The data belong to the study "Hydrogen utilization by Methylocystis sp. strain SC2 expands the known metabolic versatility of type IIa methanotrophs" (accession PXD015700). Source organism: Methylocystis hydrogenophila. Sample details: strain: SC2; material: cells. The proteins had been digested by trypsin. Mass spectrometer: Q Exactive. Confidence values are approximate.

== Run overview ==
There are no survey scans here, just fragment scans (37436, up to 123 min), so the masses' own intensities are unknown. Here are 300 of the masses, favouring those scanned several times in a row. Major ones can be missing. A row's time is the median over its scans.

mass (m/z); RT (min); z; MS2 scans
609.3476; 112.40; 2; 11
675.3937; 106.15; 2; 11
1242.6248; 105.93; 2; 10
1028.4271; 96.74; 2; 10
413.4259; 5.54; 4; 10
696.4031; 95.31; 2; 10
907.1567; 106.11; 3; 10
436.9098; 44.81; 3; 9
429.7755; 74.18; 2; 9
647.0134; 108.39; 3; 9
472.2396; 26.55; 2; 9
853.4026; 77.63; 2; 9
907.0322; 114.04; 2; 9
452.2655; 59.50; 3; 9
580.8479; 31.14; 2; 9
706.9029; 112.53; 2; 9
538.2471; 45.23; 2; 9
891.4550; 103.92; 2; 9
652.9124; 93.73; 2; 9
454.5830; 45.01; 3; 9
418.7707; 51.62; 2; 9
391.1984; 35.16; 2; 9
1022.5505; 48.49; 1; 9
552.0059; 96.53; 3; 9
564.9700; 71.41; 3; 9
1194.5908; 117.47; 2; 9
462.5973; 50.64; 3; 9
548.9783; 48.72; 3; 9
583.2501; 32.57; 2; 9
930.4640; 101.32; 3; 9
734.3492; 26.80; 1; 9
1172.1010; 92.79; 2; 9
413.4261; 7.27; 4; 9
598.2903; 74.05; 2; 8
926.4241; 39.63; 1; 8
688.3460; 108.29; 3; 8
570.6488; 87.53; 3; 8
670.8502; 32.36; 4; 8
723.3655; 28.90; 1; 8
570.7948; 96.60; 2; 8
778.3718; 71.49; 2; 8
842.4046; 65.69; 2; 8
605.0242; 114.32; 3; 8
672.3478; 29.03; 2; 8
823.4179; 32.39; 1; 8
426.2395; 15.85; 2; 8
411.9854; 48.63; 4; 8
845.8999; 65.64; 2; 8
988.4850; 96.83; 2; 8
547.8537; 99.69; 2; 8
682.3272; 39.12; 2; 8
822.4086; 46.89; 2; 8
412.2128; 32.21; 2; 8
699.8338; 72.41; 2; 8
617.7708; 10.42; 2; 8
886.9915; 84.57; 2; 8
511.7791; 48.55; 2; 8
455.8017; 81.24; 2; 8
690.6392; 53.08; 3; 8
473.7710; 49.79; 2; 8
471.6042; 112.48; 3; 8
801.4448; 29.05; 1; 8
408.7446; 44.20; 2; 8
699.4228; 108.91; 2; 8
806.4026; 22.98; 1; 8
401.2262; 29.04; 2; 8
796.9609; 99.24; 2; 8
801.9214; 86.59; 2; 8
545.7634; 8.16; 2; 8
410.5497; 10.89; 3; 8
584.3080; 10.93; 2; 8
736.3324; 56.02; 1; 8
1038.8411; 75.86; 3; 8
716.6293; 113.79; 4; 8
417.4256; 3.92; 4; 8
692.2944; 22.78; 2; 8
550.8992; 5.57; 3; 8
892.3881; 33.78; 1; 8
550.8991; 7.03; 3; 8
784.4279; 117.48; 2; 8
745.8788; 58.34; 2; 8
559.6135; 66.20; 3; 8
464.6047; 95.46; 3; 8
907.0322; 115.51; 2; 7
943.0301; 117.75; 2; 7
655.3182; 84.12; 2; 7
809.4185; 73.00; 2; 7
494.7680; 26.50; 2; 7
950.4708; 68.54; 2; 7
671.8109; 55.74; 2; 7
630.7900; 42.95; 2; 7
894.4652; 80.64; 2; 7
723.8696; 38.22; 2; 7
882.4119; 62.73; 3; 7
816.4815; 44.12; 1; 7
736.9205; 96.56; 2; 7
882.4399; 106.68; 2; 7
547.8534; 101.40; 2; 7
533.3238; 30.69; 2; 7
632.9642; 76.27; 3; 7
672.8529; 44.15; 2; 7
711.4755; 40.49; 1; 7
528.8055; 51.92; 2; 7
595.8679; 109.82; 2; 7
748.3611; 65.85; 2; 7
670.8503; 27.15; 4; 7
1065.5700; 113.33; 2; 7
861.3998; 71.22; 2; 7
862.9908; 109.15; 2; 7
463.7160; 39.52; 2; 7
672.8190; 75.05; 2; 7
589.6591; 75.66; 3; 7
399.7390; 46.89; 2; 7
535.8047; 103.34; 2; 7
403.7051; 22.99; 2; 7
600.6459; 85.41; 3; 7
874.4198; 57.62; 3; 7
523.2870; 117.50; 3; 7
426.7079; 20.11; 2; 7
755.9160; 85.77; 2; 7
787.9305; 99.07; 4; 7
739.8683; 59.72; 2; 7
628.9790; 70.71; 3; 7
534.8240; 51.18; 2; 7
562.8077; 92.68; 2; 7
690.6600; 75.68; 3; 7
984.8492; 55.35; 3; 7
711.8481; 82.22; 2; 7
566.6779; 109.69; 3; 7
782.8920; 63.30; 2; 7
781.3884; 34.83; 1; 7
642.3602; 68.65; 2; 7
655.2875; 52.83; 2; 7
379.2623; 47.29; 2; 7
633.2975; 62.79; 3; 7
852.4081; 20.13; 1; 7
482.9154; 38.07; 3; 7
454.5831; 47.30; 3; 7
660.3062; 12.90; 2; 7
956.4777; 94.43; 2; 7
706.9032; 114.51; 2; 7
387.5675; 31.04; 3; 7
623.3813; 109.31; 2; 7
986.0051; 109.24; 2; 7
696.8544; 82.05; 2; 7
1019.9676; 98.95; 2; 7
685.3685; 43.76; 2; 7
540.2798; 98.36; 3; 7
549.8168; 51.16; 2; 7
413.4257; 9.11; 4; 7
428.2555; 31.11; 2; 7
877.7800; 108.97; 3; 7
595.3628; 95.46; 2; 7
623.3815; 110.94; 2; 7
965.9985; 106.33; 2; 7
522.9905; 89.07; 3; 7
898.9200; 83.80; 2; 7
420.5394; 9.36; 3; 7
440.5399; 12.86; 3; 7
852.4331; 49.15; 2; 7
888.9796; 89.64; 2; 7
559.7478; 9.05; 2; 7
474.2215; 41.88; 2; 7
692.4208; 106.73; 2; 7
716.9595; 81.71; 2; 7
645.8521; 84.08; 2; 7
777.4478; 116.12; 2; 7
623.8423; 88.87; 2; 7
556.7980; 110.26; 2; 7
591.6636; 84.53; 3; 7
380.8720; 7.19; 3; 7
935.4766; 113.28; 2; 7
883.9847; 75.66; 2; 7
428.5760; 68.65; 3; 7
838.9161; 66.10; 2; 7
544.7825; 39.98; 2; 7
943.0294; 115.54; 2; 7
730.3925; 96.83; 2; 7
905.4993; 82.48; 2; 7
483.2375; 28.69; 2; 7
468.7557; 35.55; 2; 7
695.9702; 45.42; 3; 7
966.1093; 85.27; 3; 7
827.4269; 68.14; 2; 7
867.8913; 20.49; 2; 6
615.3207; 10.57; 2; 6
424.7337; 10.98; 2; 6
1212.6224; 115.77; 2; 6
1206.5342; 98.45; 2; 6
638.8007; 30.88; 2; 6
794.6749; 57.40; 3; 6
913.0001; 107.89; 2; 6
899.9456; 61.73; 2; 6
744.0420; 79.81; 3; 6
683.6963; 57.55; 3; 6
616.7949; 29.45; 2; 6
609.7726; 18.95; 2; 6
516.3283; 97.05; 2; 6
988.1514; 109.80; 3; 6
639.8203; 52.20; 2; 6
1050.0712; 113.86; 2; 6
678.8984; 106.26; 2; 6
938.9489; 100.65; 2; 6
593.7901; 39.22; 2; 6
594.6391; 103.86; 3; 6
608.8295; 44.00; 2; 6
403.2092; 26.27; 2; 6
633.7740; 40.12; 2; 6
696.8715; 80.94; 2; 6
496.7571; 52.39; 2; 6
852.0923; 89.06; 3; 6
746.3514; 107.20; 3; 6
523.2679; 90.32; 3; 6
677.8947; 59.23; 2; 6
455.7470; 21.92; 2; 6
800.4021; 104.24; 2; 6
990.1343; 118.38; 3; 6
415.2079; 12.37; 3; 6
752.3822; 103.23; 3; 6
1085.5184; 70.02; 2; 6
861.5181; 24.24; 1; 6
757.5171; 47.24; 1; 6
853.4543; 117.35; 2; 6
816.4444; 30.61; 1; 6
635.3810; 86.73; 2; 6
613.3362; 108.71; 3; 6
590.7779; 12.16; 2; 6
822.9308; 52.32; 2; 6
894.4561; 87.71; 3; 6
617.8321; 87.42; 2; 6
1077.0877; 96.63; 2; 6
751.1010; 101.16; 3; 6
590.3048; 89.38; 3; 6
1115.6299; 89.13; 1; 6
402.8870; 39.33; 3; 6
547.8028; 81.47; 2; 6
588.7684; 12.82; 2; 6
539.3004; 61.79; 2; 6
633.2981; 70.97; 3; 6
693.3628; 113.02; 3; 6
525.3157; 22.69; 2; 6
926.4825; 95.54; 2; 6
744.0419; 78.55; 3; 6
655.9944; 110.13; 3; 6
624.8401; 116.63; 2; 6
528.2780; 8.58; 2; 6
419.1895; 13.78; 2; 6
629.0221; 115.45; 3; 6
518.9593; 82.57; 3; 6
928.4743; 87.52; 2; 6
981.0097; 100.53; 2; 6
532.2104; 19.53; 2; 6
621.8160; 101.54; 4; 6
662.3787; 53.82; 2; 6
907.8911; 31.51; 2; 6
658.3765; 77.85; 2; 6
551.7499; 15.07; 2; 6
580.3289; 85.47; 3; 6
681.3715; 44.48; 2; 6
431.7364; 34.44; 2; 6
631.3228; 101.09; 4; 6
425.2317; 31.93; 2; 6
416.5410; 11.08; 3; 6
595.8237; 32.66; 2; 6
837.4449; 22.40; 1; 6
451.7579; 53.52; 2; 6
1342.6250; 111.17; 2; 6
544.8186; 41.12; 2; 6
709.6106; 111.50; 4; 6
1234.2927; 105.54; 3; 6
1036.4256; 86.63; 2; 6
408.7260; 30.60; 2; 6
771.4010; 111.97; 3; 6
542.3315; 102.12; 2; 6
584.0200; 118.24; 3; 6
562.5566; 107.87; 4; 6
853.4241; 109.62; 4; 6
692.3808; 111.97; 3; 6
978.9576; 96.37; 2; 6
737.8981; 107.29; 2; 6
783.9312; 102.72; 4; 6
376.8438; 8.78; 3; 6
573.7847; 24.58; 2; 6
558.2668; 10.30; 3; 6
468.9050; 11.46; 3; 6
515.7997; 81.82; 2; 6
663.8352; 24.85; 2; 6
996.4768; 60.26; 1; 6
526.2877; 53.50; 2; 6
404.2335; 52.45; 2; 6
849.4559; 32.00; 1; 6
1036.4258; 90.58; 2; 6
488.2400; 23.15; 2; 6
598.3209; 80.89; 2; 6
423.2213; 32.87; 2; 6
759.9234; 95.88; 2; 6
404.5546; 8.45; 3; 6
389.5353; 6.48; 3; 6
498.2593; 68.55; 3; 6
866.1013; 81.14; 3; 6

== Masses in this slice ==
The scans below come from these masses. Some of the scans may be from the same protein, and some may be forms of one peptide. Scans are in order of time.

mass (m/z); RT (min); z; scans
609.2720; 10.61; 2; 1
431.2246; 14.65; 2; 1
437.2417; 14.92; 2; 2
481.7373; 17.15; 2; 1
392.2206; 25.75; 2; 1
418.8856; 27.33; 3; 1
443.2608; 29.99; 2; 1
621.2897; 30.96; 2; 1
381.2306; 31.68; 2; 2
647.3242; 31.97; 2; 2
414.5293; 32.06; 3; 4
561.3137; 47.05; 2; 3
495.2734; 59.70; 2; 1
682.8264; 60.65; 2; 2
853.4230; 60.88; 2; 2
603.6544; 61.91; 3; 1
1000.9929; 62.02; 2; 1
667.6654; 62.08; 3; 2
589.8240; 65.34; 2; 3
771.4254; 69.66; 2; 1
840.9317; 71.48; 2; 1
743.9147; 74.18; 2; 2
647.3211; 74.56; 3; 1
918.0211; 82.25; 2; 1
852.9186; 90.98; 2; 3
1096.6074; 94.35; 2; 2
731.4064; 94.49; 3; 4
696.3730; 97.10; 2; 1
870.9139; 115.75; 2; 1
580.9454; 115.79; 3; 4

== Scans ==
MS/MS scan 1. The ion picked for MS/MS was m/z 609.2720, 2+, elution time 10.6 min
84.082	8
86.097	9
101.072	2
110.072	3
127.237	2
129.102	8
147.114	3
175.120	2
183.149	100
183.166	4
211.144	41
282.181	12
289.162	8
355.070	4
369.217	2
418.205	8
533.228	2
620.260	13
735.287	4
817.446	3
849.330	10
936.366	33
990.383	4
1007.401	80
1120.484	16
ID: PIASNDSDENR
Estimated probability: 99%
Not ruled out: none in contention
From: a variant or close relative of BON domain-containing protein (EHO51_09180, A0A3G8M9G8, Methylocystis rosea)
Identified fragments: 175.120 is y1+; 289.162 is y2+; 418.205 is y3+; 533.228 is y4+; 620.260 is y5+; 735.287 is y6+; 849.330 is y7+; 936.366 is y8+; 1007.401 is y9+; 1120.484 is y10+; 211.144 is b2+; 282.181 is b3+; 369.217 is b4+; 990.383 is y9-NH3+; 183.149 is a2+; 86.097 is immonium L/I

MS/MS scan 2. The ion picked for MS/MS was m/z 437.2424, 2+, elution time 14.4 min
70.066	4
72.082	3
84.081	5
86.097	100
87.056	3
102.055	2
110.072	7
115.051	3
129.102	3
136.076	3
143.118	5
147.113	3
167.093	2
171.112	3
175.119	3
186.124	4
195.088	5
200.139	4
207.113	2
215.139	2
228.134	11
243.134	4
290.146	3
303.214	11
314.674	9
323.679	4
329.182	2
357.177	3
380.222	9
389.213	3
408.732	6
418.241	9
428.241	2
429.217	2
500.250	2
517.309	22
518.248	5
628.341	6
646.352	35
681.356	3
ID: GGIEVDRK
Estimated probability: 99%
Not ruled out: none in contention
From: Large ribosomal subunit protein bL20 (rplT, A0A3G8M5S3, Methylocystis rosea)
Identified fragments: 147.113 is y1+; 303.214 is y2+; 418.241 is y3+; 517.309 is y4+; 646.352 is y5+; 323.679 is y5++; 380.222 is y6++; 408.732 is y7++; 115.051 is b2+; 228.134 is b3+; 357.177 is b4+; 129.102 is y1-H2O+; 628.341 is y5-H2O+; 314.674 is y5-H2O++; 87.056 is a2+; 200.139 is a3+; 329.182 is a4+; 428.241 is precursor-H2O++; 143.118 is GI-CO internal; 171.112 is GI internal; 215.139 is IE-CO internal; 243.134 is IE internal; 500.250 is EVDR internal; 72.082 is immonium V; 84.081 is immonium K-NH3; 86.097 is immonium L/I; 102.055 is immonium E

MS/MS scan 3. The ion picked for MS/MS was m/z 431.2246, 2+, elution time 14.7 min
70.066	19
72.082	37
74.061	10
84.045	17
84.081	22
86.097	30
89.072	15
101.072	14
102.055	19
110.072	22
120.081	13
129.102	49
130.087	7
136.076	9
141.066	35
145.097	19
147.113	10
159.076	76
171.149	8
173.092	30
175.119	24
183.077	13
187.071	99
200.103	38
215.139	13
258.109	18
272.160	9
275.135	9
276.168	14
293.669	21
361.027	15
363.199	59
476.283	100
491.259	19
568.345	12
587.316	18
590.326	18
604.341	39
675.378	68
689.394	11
ID: GEAQLSTR
Estimated probability: 99%
Not ruled out: none in contention
From: BON domain-containing protein (EHO51_09180, A0A3G8M9G8, Methylocystis rosea)
Identified fragments: 175.119 is y1+; 276.168 is y2+; 363.199 is y3+; 476.283 is y4+; 604.341 is y5+; 675.378 is y6+; 187.071 is b2+; 258.109 is b3+; 587.316 is y5-NH3+; 293.669 is y5-H2O++; 159.076 is a2+; 200.103 is AQ internal; 74.061 is immonium T; 84.045 is immonium E-H2O; 86.097 is immonium L/I; 101.072 is immonium Q; 102.055 is immonium E
Another precursor seems to contribute: TAVVTGGTR (2+, m/z 431.24): 173.092 is b2+; 272.160 is b3+; 491.259 is y5+; 590.326 is y6+; 689.394 is y7+

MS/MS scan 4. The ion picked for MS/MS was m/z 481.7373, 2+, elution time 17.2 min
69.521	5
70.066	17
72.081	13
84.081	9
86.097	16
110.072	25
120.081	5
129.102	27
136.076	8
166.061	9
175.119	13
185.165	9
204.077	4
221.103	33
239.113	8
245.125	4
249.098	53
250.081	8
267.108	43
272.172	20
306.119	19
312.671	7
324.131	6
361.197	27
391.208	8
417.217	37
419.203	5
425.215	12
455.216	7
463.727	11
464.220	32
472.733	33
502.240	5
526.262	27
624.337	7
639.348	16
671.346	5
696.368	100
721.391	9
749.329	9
ID: EHGLTYSR
Estimated probability: 99%
Not ruled out: none in contention
From: Large ribosomal subunit protein bL20 (rplT, A0A3G8M5S3, Methylocystis rosea)
Identified fragments: 175.119 is y1+; 425.215 is y3+; 526.262 is y4+; 639.348 is y5+; 696.368 is y6+; 417.217 is y7++; 267.108 is b2+; 324.131 is b3+; 245.125 is y2-NH3+; 249.098 is b2-H2O+; 306.119 is b3-H2O+; 419.203 is b4-H2O+; 239.113 is a2+; 472.733 is precursor-H2O++; 86.097 is immonium L/I; 110.072 is immonium H; 136.076 is immonium Y

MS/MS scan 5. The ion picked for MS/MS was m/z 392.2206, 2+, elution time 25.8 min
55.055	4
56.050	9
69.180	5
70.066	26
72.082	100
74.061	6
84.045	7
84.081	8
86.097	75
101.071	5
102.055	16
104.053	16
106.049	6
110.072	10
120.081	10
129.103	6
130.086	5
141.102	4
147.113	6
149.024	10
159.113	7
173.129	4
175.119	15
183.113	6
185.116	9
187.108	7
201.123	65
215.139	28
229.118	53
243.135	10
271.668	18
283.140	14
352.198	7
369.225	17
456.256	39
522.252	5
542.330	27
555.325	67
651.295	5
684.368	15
ID: no peptide assigned

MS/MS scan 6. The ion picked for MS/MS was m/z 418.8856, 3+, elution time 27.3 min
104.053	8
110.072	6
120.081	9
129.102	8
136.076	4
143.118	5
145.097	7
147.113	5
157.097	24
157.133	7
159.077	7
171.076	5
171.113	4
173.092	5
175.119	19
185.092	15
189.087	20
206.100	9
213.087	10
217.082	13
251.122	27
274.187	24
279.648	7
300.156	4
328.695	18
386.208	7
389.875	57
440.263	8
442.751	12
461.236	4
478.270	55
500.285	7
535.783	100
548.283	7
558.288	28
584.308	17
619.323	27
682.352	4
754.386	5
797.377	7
ID: SPDAIDRPEVR
Estimated probability: 99%
Not ruled out: none in contention
From: BON domain-containing protein (EHO51_09180, A0A3G8M9G8, Methylocystis rosea)
Identified fragments: 175.119 is y1+; 274.187 is y2+; 500.285 is y4+; 328.695 is y5++; 386.208 is y6++; 442.751 is y7++; 478.270 is y8++; 535.783 is y9++; 584.308 is y10++; 389.875 is y10+++; 185.092 is b2+; 754.386 is y6-NH3+; 157.097 is a2+; 213.087 is PD internal; 300.156 is DAI internal

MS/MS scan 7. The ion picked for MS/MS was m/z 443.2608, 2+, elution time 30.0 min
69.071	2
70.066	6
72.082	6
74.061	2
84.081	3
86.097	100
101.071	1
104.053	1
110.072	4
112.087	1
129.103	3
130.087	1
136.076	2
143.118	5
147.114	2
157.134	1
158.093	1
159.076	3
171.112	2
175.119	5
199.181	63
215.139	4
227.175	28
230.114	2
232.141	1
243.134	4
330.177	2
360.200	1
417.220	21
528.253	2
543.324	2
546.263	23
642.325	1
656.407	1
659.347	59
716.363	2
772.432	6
ID: IIIEGQGR
Estimated probability: 99%
Not ruled out: none in contention
From: BON domain-containing protein (EHO51_09180, A0A3G8M9G8, Methylocystis rosea)
Identified fragments: 175.119 is y1+; 232.141 is y2+; 360.200 is y3+; 417.220 is y4+; 546.263 is y5+; 659.347 is y6+; 330.177 is y6++; 772.432 is y7+; 227.175 is b2+; 158.093 is y1-NH3+; 528.253 is y5-H2O+; 642.325 is y6-NH3+; 199.181 is a2+; 215.139 is IE-CO internal; 243.134 is IE internal; 86.097 is immonium L/I; 101.071 is immonium Q; 112.087 is immonium R-NH3

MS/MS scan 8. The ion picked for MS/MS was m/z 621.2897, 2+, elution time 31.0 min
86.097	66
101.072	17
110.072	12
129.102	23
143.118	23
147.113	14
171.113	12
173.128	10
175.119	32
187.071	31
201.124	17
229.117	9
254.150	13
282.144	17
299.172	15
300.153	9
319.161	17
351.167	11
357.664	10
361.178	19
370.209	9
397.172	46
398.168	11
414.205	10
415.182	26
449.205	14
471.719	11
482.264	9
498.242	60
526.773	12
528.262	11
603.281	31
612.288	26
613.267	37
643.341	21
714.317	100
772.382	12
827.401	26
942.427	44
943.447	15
ID: EGLDITDHGER
Estimated probability: 99%
Not ruled out: none in contention
From: Ammonium transporter (F7D13_02630, A0ABX6EFX1, Methylocystis rosea)
Identified fragments: 175.119 is y1+; 498.242 is y4+; 613.267 is y5+; 714.317 is y6+; 357.664 is y6++; 827.401 is y7+; 414.205 is y7++; 942.427 is y8+; 471.719 is y8++; 187.071 is b2+; 300.153 is b3+; 415.182 is b4+; 528.262 is b5+; 282.144 is b3-H2O+; 397.172 is b4-H2O+; 612.288 is precursor-H2O++; 201.124 is LD-CO internal; 229.117 is LD internal; 86.097 is immonium L/I; 110.072 is immonium H
Another precursor seems to contribute: AVQAVEPNADVK (2+, m/z 620.83): 147.113 is y1+; 171.113 is b2+; 299.172 is b3+; 370.209 is b4+; 643.341 is y6+; 772.382 is y7+

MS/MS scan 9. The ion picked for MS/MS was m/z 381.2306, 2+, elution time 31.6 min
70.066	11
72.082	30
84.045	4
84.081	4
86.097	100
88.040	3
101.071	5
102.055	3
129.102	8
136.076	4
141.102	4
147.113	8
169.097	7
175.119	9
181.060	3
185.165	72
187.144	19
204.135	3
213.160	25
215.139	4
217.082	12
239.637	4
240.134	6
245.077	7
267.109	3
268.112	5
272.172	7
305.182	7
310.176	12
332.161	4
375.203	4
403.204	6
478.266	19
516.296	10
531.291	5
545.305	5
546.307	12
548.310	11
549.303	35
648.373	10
ID: LVAPAYK
Estimated probability: 98%
Not ruled out: none in contention
From: RidA family protein (F7D13_08210, A0ABX6EHV2, Methylocystis rosea)
Identified fragments: 147.113 is y1+; 310.176 is y2+; 478.266 is y4+; 239.637 is y4++; 549.303 is y5+; 648.373 is y6+; 213.160 is b2+; 129.102 is y1-H2O+; 185.165 is a2+; 141.102 is AP-CO internal; 169.097 is AP internal; 240.134 is APA internal; 332.161 is PAY internal; 70.066 is immonium P; 72.082 is immonium V; 84.081 is immonium K-NH3; 86.097 is immonium L/I; 136.076 is immonium Y

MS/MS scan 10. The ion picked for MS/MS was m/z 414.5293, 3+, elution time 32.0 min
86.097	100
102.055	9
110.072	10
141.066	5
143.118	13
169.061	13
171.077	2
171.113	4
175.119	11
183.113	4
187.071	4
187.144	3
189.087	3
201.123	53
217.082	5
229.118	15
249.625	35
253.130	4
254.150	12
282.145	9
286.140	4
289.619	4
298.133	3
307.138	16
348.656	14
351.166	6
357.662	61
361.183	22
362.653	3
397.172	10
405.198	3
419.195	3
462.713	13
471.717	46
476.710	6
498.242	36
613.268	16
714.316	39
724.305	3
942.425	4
The same neutral mass as scan 8, at another charge. The peaks in common include that scan's b2+, y1+, y4+, y5+, y6+, y6++, y8+ and y8++.
ID: EGLDITDHGER
Estimated probability: 99%
Not ruled out: none in contention
From: Ammonium transporter (F7D13_02630, A0ABX6EFX1, Methylocystis rosea)
Identified fragments: 175.119 is y1+; 361.183 is y3+; 498.242 is y4+; 249.625 is y4++; 613.268 is y5+; 307.138 is y5++; 714.316 is y6+; 357.662 is y6++; 942.425 is y8+; 471.717 is y8++; 187.071 is b2+; 298.133 is y5-H2O++; 348.656 is y6-H2O++; 405.198 is y7-H2O++; 462.713 is y8-H2O++; 169.061 is b2-H2O+; 282.145 is b3-H2O+; 397.172 is b4-H2O+; 102.055 is a1+; 143.118 is GL-CO internal; 171.113 is GL internal; 189.087 is TD-CO internal; 201.123 is LD-CO internal; 217.082 is TD internal; 229.118 is LD internal; 286.140 is GLD internal; 86.097 is immonium L/I; 110.072 is immonium H

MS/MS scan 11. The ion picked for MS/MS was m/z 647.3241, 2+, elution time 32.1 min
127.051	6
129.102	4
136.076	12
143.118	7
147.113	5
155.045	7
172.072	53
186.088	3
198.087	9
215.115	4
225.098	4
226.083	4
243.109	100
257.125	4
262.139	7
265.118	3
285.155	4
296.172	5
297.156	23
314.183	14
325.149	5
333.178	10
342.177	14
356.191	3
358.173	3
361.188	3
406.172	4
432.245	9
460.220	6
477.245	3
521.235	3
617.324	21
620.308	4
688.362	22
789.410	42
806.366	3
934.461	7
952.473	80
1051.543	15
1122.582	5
ID: GNAVYTAGQVADK
Estimated probability: 99%
Not ruled out: none in contention
From: RidA family protein (F7D13_08210, A0ABX6EHV2, Methylocystis rosea)
Identified fragments: 147.113 is y1+; 262.139 is y2+; 333.178 is y3+; 432.245 is y4+; 617.324 is y6+; 688.362 is y7+; 789.410 is y8+; 952.473 is y9+; 1051.543 is y10+; 1122.582 is y11+; 172.072 is b2+; 243.109 is b3+; 342.177 is b4+; 129.102 is y1-H2O+; 934.461 is y9-H2O+; 155.045 is b2-NH3+; 225.098 is b3-H2O+; 226.083 is b3-NH3+; 325.149 is b4-NH3+; 215.115 is a3+; 314.183 is a4+; 186.088 is NA internal; 257.125 is AGQ internal; 265.118 is YT internal; 285.155 is NAV internal; 356.191 is AGQV internal; 358.173 is TAGQ internal; 136.076 is immonium Y

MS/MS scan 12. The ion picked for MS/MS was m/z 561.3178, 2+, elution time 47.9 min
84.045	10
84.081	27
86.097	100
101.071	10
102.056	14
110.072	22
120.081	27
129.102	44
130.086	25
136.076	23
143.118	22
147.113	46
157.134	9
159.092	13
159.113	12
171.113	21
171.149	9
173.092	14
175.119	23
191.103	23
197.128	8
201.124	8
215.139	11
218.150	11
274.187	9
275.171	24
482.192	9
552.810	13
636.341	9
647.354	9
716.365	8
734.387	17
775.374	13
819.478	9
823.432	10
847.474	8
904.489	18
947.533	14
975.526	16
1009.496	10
ID: RDYVLSLGAK
Estimated probability: 99%
Not ruled out: none in contention
From: Crotonyl-CoA carboxylase/reductase (ccrA, A0ABX6EJE4, Methylocystis rosea)
Identified fragments: 147.113 is y1+; 218.150 is y2+; 275.171 is y3+; 647.354 is b5+; 734.387 is b6+; 847.474 is b7+; 904.489 is b8+; 975.526 is b9+; 129.102 is y1-H2O+; 130.086 is y1-NH3+; 201.124 is y2-NH3+; 819.478 is a7+; 947.533 is a9+; 552.810 is precursor-NH3++; 143.118 is LG-CO internal; 171.113 is LG internal; 84.081 is immonium K-NH3; 86.097 is immonium L/I; 136.076 is immonium Y

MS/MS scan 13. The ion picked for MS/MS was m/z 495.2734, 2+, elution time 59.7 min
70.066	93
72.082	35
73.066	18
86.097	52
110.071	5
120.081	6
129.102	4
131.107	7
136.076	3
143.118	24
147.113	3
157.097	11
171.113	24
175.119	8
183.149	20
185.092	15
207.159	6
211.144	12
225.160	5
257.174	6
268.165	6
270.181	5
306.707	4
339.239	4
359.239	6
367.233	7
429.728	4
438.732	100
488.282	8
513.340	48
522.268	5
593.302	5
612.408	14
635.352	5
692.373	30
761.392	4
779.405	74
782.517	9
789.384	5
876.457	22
ID: LPSGFEIAR
Estimated probability: 99%
Not ruled out: none in contention
From: BON domain-containing protein (EHO51_09180, A0A3G8M9G8, Methylocystis rosea)
Identified fragments: 175.119 is y1+; 359.239 is y3+; 488.282 is y4+; 635.352 is y5+; 692.373 is y6+; 779.405 is y7+; 876.457 is y8+; 438.732 is y8++; 211.144 is b2+; 761.392 is y7-H2O+; 429.728 is y8-H2O++; 183.149 is a2+; 270.181 is a3+; 157.097 is PS-CO internal; 185.092 is PS internal; 70.066 is immonium P; 86.097 is immonium L/I; 120.081 is immonium F

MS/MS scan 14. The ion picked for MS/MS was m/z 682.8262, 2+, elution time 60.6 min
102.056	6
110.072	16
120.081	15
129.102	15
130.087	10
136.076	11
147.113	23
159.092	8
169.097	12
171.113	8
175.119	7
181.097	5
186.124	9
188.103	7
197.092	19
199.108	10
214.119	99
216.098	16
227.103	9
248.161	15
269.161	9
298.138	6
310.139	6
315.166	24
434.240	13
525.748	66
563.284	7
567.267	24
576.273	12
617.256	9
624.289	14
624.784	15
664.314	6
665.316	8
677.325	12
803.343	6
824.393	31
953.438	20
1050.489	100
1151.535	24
ID: VNTPEFNEWTK
Estimated probability: 99%
Not ruled out: none in contention
From: Crotonyl-CoA carboxylase/reductase (ccrA, A0ABX6EJE4, Methylocystis rosea)
Identified fragments: 147.113 is y1+; 248.161 is y2+; 434.240 is y3+; 563.284 is y4+; 677.325 is y5+; 824.393 is y6+; 953.438 is y7+; 1050.489 is y8+; 525.748 is y8++; 1151.535 is y9+; 576.273 is y9++; 214.119 is b2+; 315.166 is b3+; 129.102 is y1-H2O+; 130.087 is y1-NH3+; 567.267 is y9-H2O++; 624.289 is y10-H2O++; 624.784 is y10-NH3++; 197.092 is b2-NH3+; 298.138 is b3-NH3+; 186.124 is a2+; 171.113 is TP-CO internal; 181.097 is TP-H2O internal; 188.103 is NT-CO internal; 199.108 is TP internal; 216.098 is NT internal; 227.103 is PE internal; 617.256 is PEFNE internal; 102.056 is immonium E; 120.081 is immonium F; 159.092 is immonium W

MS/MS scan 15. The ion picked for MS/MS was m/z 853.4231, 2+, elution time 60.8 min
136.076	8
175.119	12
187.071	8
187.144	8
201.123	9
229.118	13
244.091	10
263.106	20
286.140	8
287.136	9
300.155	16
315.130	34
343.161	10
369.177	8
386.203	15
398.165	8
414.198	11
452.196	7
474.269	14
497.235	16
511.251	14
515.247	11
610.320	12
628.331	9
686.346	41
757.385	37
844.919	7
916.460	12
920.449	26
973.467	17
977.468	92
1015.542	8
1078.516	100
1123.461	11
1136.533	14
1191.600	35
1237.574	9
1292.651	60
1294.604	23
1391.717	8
ID: AGGEVTLTGYAPDEAVR
Estimated probability: 99%
Not ruled out: none in contention
From: BON domain-containing protein (EHO51_09180, A0A3G8M9G8, Methylocystis rosea)
Identified fragments: 175.119 is y1+; 474.269 is y4+; 686.346 is y6+; 757.385 is y7+; 920.449 is y8+; 977.468 is y9+; 1078.516 is y10+; 1191.600 is y11+; 1292.651 is y12+; 1391.717 is y13+; 315.130 is b4+; 414.198 is b5+; 515.247 is b6+; 628.331 is b7+; 497.235 is b6-H2O+; 610.320 is b7-H2O+; 287.136 is a4+; 386.203 is a5+; 187.071 is GE internal; 201.123 is VT internal; 229.118 is EV internal; 244.091 is GGE internal; 286.140 is GEV internal; 300.155 is EAV internal; 343.161 is GGEV internal; 136.076 is immonium Y

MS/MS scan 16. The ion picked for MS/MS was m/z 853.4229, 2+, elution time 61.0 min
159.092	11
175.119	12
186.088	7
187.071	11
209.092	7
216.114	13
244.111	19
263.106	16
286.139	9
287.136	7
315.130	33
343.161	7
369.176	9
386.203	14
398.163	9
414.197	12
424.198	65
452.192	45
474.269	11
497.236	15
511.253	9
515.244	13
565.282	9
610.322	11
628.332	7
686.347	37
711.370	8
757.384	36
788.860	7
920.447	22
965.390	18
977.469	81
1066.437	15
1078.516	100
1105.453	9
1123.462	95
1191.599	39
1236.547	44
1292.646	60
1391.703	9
The same precursor as scan 15 and at about the same time. The peaks in common include that scan's y4+, y6+, y7+, y8+, y9+, y10+, y11+ and y12+.
ID: AGGEVTLTGYAPDEAVR
Estimated probability: 99%
Not ruled out: none in contention
From: BON domain-containing protein (EHO51_09180, A0A3G8M9G8, Methylocystis rosea)
Identified fragments: 175.119 is y1+; 474.269 is y4+; 686.347 is y6+; 757.384 is y7+; 920.447 is y8+; 977.469 is y9+; 1078.516 is y10+; 1191.599 is y11+; 1292.646 is y12+; 186.088 is b3+; 315.130 is b4+; 414.197 is b5+; 515.244 is b6+; 628.332 is b7+; 497.236 is b6-H2O+; 610.322 is b7-H2O+; 711.370 is b8-H2O+; 287.136 is a4+; 386.203 is a5+; 187.071 is GE internal; 286.139 is GEV internal; 343.161 is GGEV internal

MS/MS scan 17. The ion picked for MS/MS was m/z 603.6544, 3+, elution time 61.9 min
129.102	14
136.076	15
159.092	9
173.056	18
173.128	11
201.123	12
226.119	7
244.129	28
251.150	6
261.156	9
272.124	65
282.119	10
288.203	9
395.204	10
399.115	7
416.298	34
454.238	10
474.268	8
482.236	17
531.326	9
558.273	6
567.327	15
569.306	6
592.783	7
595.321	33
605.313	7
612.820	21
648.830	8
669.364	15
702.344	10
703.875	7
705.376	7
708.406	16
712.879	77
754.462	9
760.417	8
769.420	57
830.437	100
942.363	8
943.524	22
ID: DGVISLSGHLPSDDLRK
Estimated probability: 99%
Not ruled out: none in contention
From: BON domain-containing protein (EHO51_09180, A0A3G8M9G8, Methylocystis rosea)
Identified fragments: 416.298 is y3+; 531.326 is y4+; 830.437 is y7+; 943.524 is y8+; 569.306 is y10++; 612.820 is y11++; 669.364 is y12++; 712.879 is y13++; 769.420 is y14++; 173.056 is b2+; 272.124 is b3+; 129.102 is y1-H2O+; 703.875 is y13-H2O++; 760.417 is y14-H2O++; 244.129 is a3+; 173.128 is IS-CO internal; 201.123 is IS internal; 251.150 is HL internal; 282.119 is SGH internal; 395.204 is LSGH internal

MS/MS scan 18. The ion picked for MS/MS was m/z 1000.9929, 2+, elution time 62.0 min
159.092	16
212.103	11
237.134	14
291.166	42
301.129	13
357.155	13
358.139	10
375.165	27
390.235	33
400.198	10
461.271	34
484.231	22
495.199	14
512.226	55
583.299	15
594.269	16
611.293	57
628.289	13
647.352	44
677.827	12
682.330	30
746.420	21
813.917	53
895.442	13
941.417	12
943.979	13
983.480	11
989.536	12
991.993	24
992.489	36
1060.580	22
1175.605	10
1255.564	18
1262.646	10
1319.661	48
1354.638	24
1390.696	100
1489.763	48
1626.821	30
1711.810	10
ID: NPYHVAGSDASGVVWAVGSK
Estimated probability: 99%
Not ruled out: none in contention
From: Crotonyl-CoA carboxylase/reductase (ccrA, A0ABX6EJE4, Methylocystis rosea)
Identified fragments: 291.166 is y3+; 390.235 is y4+; 461.271 is y5+; 647.352 is y6+; 746.420 is y7+; 989.536 is y10+; 1060.580 is y11+; 1175.605 is y12+; 1262.646 is y13+; 1319.661 is y14+; 1390.696 is y15+; 1489.763 is y16+; 1626.821 is y17+; 813.917 is y17++; 895.442 is y18++; 943.979 is y19++; 212.103 is b2+; 375.165 is b3+; 512.226 is b4+; 611.293 is b5+; 682.330 is b6+; 941.417 is b9+; 1255.564 is b13+; 628.289 is b13++; 1354.638 is b14+; 677.827 is b14++; 357.155 is b3-H2O+; 358.139 is b3-NH3+; 495.199 is b4-NH3+; 594.269 is b5-NH3+; 484.231 is a4+; 583.299 is a5+; 991.993 is precursor-H2O++; 992.489 is precursor-NH3++; 237.134 is HV internal; 301.129 is YH internal; 400.198 is YHV internal; 159.092 is immonium W

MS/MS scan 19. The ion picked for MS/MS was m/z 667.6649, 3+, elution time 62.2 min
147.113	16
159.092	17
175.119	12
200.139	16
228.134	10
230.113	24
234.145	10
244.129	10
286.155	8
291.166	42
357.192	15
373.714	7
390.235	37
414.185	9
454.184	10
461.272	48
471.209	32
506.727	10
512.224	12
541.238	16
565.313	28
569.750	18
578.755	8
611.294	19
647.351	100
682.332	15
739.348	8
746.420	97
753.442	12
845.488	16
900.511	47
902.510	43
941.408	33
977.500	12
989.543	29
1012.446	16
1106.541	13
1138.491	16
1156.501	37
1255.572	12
The same neutral mass as scan 18, at another charge and at about the same time. Recurring here: that scan's b9+, b13+, y3+, y4+, y5+, y6+, y7+ and y10+.
ID: NPYHVAGSDASGVVWAVGSK
Estimated probability: 99%
Not ruled out: none in contention
From: Crotonyl-CoA carboxylase/reductase (ccrA, A0ABX6EJE4, Methylocystis rosea)
Identified fragments: 147.113 is y1+; 234.145 is y2+; 291.166 is y3+; 390.235 is y4+; 461.272 is y5+; 647.351 is y6+; 746.420 is y7+; 373.714 is y7++; 845.488 is y8+; 902.510 is y9+; 989.543 is y10+; 512.224 is b4+; 611.294 is b5+; 682.332 is b6+; 739.348 is b7+; 941.408 is b9+; 471.209 is b9++; 1012.446 is b10+; 506.727 is b10++; 1156.501 is b12+; 578.755 is b12++; 1255.572 is b13+; 541.238 is b11-H2O++; 1138.491 is b12-H2O+; 569.750 is b12-H2O++; 228.134 is VAG internal; 244.129 is SGV internal; 286.155 is VW internal; 357.192 is VWA internal; 159.092 is immonium W

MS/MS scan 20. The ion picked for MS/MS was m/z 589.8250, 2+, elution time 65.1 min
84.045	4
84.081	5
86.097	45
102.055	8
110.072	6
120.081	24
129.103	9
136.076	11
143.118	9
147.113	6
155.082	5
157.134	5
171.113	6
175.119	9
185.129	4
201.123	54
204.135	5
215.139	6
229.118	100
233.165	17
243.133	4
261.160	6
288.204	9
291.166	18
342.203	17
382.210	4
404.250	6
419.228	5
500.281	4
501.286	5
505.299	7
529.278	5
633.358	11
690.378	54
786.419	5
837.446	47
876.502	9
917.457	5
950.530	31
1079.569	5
ID: none found

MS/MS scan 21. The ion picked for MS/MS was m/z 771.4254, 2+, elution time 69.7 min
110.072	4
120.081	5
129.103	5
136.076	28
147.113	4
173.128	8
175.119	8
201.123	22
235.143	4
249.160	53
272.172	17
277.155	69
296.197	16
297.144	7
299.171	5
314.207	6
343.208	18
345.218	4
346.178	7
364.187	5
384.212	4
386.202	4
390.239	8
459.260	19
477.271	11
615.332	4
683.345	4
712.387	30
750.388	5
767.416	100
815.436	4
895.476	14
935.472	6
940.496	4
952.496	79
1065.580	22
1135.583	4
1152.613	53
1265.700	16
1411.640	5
ID: LYISLGQPNNVAPR
Estimated probability: 99%
Not ruled out: none in contention
From: Sorbosone dehydrogenase (EHO51_05375, A0A3G8M4H5, Methylocystis rosea)
Identified fragments: 175.119 is y1+; 272.172 is y2+; 343.208 is y3+; 767.416 is y7+; 384.212 is y7++; 895.476 is y8+; 952.496 is y9+; 1065.580 is y10+; 1152.613 is y11+; 1265.700 is y12+; 277.155 is b2+; 390.239 is b3+; 477.271 is b4+; 750.388 is y7-NH3+; 935.472 is y9-NH3+; 1135.583 is y11-NH3+; 459.260 is b4-H2O+; 249.160 is a2+; 173.128 is IS-CO internal; 201.123 is IS internal; 296.197 is ISL-H2O internal; 299.171 is LGQ internal; 314.207 is ISL internal; 346.178 is YIS-H2O internal; 364.187 is YIS internal; 386.202 is SLGQ internal; 136.076 is immonium Y

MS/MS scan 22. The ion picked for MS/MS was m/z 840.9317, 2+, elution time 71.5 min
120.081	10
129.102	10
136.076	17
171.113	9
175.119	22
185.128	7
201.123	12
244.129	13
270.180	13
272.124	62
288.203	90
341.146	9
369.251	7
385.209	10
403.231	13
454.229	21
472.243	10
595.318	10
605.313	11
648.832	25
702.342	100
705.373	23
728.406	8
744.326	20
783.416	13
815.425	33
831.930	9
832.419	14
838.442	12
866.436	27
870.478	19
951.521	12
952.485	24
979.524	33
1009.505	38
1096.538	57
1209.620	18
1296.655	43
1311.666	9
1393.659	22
Compared with scan 17, the neutral mass is about 128.09 Da lighter. Recurring here: scan 17's b3+. Moved by the same mass, divided by the ion's charge: scan 17's y3+ to 288.203 (y2+ here), y4+ to 403.231 (y3+ here), y7+ to 702.342 (y6+ here), y8+ to 815.425 (y7+ here), y12++ to 605.313 (y11++ here).
ID: DGVISLSGHLPSDDLR
Estimated probability: 99%
Not ruled out: none in contention
From: BON domain-containing protein (EHO51_09180, A0A3G8M9G8, Methylocystis rosea)
Identified fragments: 175.119 is y1+; 288.203 is y2+; 403.231 is y3+; 702.342 is y6+; 815.425 is y7+; 952.485 is y8+; 1009.505 is y9+; 1096.538 is y10+; 1209.620 is y11+; 605.313 is y11++; 1296.655 is y12+; 648.832 is y12++; 705.373 is y13++; 783.416 is y15++; 272.124 is b3+; 385.209 is b4+; 472.243 is b5+; 866.436 is b9+; 979.524 is b10+; 1393.659 is b14+; 454.229 is b5-H2O+; 244.129 is a3+; 838.442 is a9+; 951.521 is a10+; 831.930 is precursor-H2O++; 832.419 is precursor-NH3++; 201.123 is IS internal
Another precursor seems to contribute: AVVVIDNVAAGPAIGGTR (2+, m/z 840.47): 171.113 is b2+; 270.180 is b3+; 369.251 is b4+; 728.406 is y8+; 870.478 is y10+

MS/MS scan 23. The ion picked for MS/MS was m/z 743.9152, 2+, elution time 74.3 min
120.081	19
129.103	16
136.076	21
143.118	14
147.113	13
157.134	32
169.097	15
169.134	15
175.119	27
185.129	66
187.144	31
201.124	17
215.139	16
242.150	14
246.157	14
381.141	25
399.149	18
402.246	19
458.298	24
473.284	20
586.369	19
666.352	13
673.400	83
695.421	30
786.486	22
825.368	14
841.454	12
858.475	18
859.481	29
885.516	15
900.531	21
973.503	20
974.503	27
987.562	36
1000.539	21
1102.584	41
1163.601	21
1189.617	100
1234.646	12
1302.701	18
ID: LAISDSNISLAGVAR
Estimated probability: 99%
Not ruled out: none in contention
From: BON domain-containing protein (EHO51_09180, A0A3G8M9G8, Methylocystis rosea)
Identified fragments: 175.119 is y1+; 246.157 is y2+; 402.246 is y4+; 473.284 is y5+; 586.369 is y6+; 673.400 is y7+; 786.486 is y8+; 900.531 is y9+; 987.562 is y10+; 1102.584 is y11+; 1189.617 is y12+; 1302.701 is y13+; 185.129 is b2+; 157.134 is a2+; 201.124 is IS internal; 242.150 is LAG internal

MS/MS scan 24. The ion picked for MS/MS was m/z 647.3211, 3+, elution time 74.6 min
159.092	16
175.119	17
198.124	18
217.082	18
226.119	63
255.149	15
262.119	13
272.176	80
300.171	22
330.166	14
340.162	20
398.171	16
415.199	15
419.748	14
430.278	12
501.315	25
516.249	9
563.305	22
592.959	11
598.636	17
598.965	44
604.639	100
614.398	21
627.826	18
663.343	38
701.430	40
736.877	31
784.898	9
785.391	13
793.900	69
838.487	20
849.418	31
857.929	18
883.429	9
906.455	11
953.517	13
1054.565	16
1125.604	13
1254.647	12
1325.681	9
ID: GAPQNFAEATDHSLAALAR
Estimated probability: 90%
Not ruled out: none in contention
From: BON domain-containing protein (EHO51_09180, A0A3G8M9G8, Methylocystis rosea)
Identified fragments: 175.119 is y1+; 430.278 is y4+; 501.315 is y5+; 614.398 is y6+; 701.430 is y7+; 838.487 is y8+; 419.748 is y8++; 953.517 is y9+; 1054.565 is y10+; 1125.604 is y11+; 563.305 is y11++; 1254.647 is y12+; 627.826 is y12++; 1325.681 is y13+; 663.343 is y13++; 736.877 is y14++; 793.900 is y15++; 857.929 is y16++; 906.455 is y17++; 604.639 is y17+++; 226.119 is b3+; 883.429 is b18++; 784.898 is y15-H2O++; 785.391 is y15-NH3++; 849.418 is y16-NH3++; 198.124 is a3+; 217.082 is TD internal; 262.119 is NF internal; 340.162 is PQN internal

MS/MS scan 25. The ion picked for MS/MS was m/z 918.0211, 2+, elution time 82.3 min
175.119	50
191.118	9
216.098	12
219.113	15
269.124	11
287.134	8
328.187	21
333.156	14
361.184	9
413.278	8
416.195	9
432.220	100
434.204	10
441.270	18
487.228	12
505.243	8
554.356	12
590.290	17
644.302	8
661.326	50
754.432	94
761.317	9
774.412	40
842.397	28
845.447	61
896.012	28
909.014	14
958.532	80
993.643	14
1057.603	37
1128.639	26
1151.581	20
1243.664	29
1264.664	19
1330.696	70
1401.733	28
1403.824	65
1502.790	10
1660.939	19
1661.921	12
ID: unidentified

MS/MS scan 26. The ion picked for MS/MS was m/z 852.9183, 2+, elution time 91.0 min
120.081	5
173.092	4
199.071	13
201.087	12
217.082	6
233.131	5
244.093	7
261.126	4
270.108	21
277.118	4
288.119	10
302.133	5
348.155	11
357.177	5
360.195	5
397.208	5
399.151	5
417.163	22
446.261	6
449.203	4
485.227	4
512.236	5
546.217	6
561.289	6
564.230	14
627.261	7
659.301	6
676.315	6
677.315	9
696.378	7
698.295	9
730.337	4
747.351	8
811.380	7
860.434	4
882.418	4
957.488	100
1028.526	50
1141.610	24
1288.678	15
ID: unidentified

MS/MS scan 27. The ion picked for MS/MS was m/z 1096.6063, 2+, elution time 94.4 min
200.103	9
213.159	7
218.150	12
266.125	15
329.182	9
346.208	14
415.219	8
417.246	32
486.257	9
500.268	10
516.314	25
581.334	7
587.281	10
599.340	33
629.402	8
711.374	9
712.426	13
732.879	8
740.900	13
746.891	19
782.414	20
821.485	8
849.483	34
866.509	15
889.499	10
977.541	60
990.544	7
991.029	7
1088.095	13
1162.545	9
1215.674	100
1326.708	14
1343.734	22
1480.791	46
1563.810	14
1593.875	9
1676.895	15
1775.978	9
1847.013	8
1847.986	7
ID: VLSDLAIHQPEAFAAIVAQAK
Estimated probability: 98%
Not ruled out: none in contention
From: Large ribosomal subunit protein bL20 (rplT, A0A3G8M5S3, Methylocystis rosea)
Identified fragments: 218.150 is y2+; 346.208 is y3+; 417.246 is y4+; 516.314 is y5+; 629.402 is y6+; 1215.674 is y12+; 1343.734 is y13+; 1480.791 is y14+; 740.900 is y14++; 1593.875 is y15+; 889.499 is y17++; 213.159 is b2+; 415.219 is b4+; 599.340 is b6+; 712.426 is b7+; 849.483 is b8+; 977.541 is b9+; 711.374 is b13++; 746.891 is b14++; 1563.810 is b15+; 782.414 is b15++; 1676.895 is b16+; 1775.978 is b17+; 1847.013 is b18+; 329.182 is y3-NH3+; 1326.708 is y13-NH3+; 581.334 is b6-H2O+; 821.485 is a8+; 1088.095 is precursor-NH3++; 200.103 is AQ internal; 266.125 is HQ internal; 587.281 is PEAFAA internal

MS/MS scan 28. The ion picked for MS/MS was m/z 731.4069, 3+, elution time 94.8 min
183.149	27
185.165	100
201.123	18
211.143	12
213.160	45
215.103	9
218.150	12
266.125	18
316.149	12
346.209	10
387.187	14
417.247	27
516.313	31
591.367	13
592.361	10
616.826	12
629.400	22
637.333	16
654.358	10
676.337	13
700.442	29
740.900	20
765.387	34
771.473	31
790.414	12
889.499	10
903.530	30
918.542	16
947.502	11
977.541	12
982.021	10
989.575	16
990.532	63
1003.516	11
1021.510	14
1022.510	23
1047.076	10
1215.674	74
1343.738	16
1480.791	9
The same neutral mass as scan 27, in a different charge state and at about the same time. The peaks in common include scan 27's y4+, y5+, y6+, y12+, y13+, y14+, y14++ and y17++.
ID: VLSDLAIHQPEAFAAIVAQAK
Estimated probability: 99%
Not ruled out: none in contention
From: Large ribosomal subunit protein bL20 (rplT, A0A3G8M5S3, Methylocystis rosea)
Identified fragments: 218.150 is y2+; 346.209 is y3+; 417.247 is y4+; 516.313 is y5+; 629.400 is y6+; 700.442 is y7+; 771.473 is y8+; 918.542 is y9+; 989.575 is y10+; 1215.674 is y12+; 1343.738 is y13+; 1480.791 is y14+; 740.900 is y14++; 889.499 is y17++; 990.532 is y19++; 1047.076 is y20++; 213.160 is b2+; 977.541 is b9+; 201.123 is y2-NH3+; 982.021 is y19-NH3++; 185.165 is a2+; 266.125 is HQ internal; 316.149 is LSD internal; 387.187 is SDLA internal

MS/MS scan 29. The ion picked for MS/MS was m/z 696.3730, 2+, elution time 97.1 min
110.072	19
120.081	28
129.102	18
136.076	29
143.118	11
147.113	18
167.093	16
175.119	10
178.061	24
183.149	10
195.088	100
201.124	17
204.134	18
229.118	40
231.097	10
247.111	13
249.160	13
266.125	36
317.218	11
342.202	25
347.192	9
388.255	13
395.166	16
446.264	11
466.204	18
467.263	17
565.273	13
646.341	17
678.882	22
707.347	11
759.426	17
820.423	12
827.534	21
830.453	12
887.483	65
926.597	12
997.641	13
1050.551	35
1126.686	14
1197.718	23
ID: LDLYGALAEVAEK
Estimated probability: 99%
Not ruled out: none in contention
From: DNA mismatch repair protein MutS (mutS, A0ABX6ELK4, Methylocystis rosea)
Identified fragments: 147.113 is y1+; 347.192 is y3+; 446.264 is y4+; 646.341 is y6+; 759.426 is y7+; 887.483 is y9+; 1050.551 is y10+; 229.118 is b2+; 342.202 is b3+; 129.102 is y1-H2O+; 201.124 is a2+; 136.076 is immonium Y

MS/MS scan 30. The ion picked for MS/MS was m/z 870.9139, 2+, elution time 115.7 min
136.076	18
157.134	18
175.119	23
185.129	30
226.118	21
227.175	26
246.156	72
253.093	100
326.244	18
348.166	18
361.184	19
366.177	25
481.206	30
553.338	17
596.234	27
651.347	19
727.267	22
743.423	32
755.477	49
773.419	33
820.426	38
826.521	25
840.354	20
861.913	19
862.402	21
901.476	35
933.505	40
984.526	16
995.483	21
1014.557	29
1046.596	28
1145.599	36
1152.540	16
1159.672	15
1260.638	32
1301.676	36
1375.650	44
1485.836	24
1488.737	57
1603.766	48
ID: HDIDDMLQALLDDAR
Estimated probability: 99%
Not ruled out: none in contention
From: NAD-dependent epimerase/dehydratase family protein (F7D13_08775, A0ABX6EL13, Methylocystis rosea)
Identified fragments: 175.119 is y1+; 246.156 is y2+; 361.184 is y3+; 773.419 is y7+; 901.476 is y8+; 1014.557 is y9+; 1145.599 is y10+; 1260.638 is y11+; 1375.650 is y12+; 1488.737 is y13+; 1603.766 is y14+; 253.093 is b2+; 366.177 is b3+; 481.206 is b4+; 596.234 is b5+; 727.267 is b6+; 840.354 is b7+; 1152.540 is b10+; 348.166 is b3-H2O+; 861.913 is precursor-H2O++; 862.402 is precursor-NH3++; 157.134 is AL-CO internal; 185.129 is AL internal; 227.175 is LL internal

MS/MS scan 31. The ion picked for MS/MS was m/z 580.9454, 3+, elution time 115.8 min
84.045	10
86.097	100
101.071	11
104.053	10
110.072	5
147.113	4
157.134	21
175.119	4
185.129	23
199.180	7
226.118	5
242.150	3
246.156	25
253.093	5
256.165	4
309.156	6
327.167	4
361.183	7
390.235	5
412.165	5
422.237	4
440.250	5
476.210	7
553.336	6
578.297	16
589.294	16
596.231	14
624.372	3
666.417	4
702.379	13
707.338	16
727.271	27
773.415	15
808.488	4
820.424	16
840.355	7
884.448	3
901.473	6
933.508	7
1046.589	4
Same neutral mass as scan 30, at another charge and at about the same time. Shared peaks include scan 30's b5+, b6+, b7+, y1+, y2+, y3+, y7+ and y8+.
ID: HDIDDMLQALLDDAR
Estimated probability: 99%
Not ruled out: none in contention
From: NAD-dependent epimerase/dehydratase family protein (F7D13_08775, A0ABX6EL13, Methylocystis rosea)
Identified fragments: 175.119 is y1+; 246.156 is y2+; 361.183 is y3+; 476.210 is y4+; 589.294 is y5+; 702.379 is y6+; 773.415 is y7+; 901.473 is y8+; 253.093 is b2+; 596.231 is b5+; 727.271 is b6+; 840.355 is b7+; 884.448 is y8-NH3+; 157.134 is AL-CO internal; 185.129 is AL internal; 242.150 is LQ internal; 84.045 is immonium Q-NH3; 86.097 is immonium L/I; 101.071 is immonium Q; 104.053 is immonium M; 110.072 is immonium H

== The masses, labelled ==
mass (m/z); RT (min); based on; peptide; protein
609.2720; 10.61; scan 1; PIASNDSDENR; a variant or close relative of BON domain-containing protein (A0A3G8M9G8)
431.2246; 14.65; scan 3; GEAQLSTR; BON domain-containing protein (A0A3G8M9G8)
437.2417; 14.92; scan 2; GGIEVDRK; rplT
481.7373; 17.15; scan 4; EHGLTYSR; rplT
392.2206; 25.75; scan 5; unassigned; -
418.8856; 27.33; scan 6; SPDAIDRPEVR; BON domain-containing protein (A0A3G8M9G8)
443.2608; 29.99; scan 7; IIIEGQGR; BON domain-containing protein (A0A3G8M9G8)
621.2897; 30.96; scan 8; EGLDITDHGER; Ammonium transporter (A0ABX6EFX1)
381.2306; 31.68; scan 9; LVAPAYK; RidA family protein (A0ABX6EHV2)
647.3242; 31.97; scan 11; GNAVYTAGQVADK; RidA family protein (A0ABX6EHV2)
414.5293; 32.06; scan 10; EGLDITDHGER; Ammonium transporter (A0ABX6EFX1)
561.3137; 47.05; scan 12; RDYVLSLGAK; ccrA
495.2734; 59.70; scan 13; LPSGFEIAR; BON domain-containing protein (A0A3G8M9G8)
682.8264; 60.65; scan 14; VNTPEFNEWTK; ccrA
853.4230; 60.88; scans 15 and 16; AGGEVTLTGYAPDEAVR; BON domain-containing protein (A0A3G8M9G8)
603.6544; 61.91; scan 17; DGVISLSGHLPSDDLRK; BON domain-containing protein (A0A3G8M9G8)
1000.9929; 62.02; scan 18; NPYHVAGSDASGVVWAVGSK; ccrA
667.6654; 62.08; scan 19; NPYHVAGSDASGVVWAVGSK; ccrA
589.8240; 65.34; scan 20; unassigned; -
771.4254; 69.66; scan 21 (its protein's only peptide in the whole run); LYISLGQPNNVAPR; Sorbosone dehydrogenase (A0A3G8M4H5) (rests on one peptide)
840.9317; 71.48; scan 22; DGVISLSGHLPSDDLR; BON domain-containing protein (A0A3G8M9G8)
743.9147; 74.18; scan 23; LAISDSNISLAGVAR; BON domain-containing protein (A0A3G8M9G8)
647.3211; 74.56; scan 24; GAPQNFAEATDHSLAALAR; BON domain-containing protein (A0A3G8M9G8)
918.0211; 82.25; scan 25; unassigned; -
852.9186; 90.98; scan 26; unassigned; -
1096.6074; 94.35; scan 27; VLSDLAIHQPEAFAAIVAQAK; rplT
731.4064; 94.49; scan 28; VLSDLAIHQPEAFAAIVAQAK; rplT
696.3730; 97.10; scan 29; LDLYGALAEVAEK; mutS
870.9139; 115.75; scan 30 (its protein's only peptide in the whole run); HDIDDMLQALLDDAR; NAD-dependent epimerase/dehydratase family protein (A0ABX6EL13) (rests on one peptide)
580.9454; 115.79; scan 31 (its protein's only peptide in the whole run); HDIDDMLQALLDDAR; NAD-dependent epimerase/dehydratase family protein (A0ABX6EL13) (rests on one peptide)

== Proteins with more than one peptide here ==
- Scans 1, 3, 6, 7, 13, 15, 16, 17, 22, 23 and 24: 10 peptides of BON domain-containing protein (EHO51_09180, A0A3G8M9G8, Methylocystis rosea) or of its close relatives.
- Scans 2, 4, 27 and 28: 3 peptides of Large ribosomal subunit protein bL20 (rplT, A0A3G8M5S3, Methylocystis rosea). These scans cover residues 71-78 and 86-114 of its 121 residues.
- Scans 9 and 11: 2 peptides of RidA family protein (F7D13_08210, A0ABX6EHV2, Methylocystis rosea). These scans cover residues 20-32 and 102-108 of its 117 residues.
- Scans 12, 14, 18 and 19: 3 peptides of Crotonyl-CoA carboxylase/reductase (ccrA, A0ABX6EJE4, Methylocystis rosea). These scans cover residues 85-104, 236-245 and 262-272 of its 417 residues.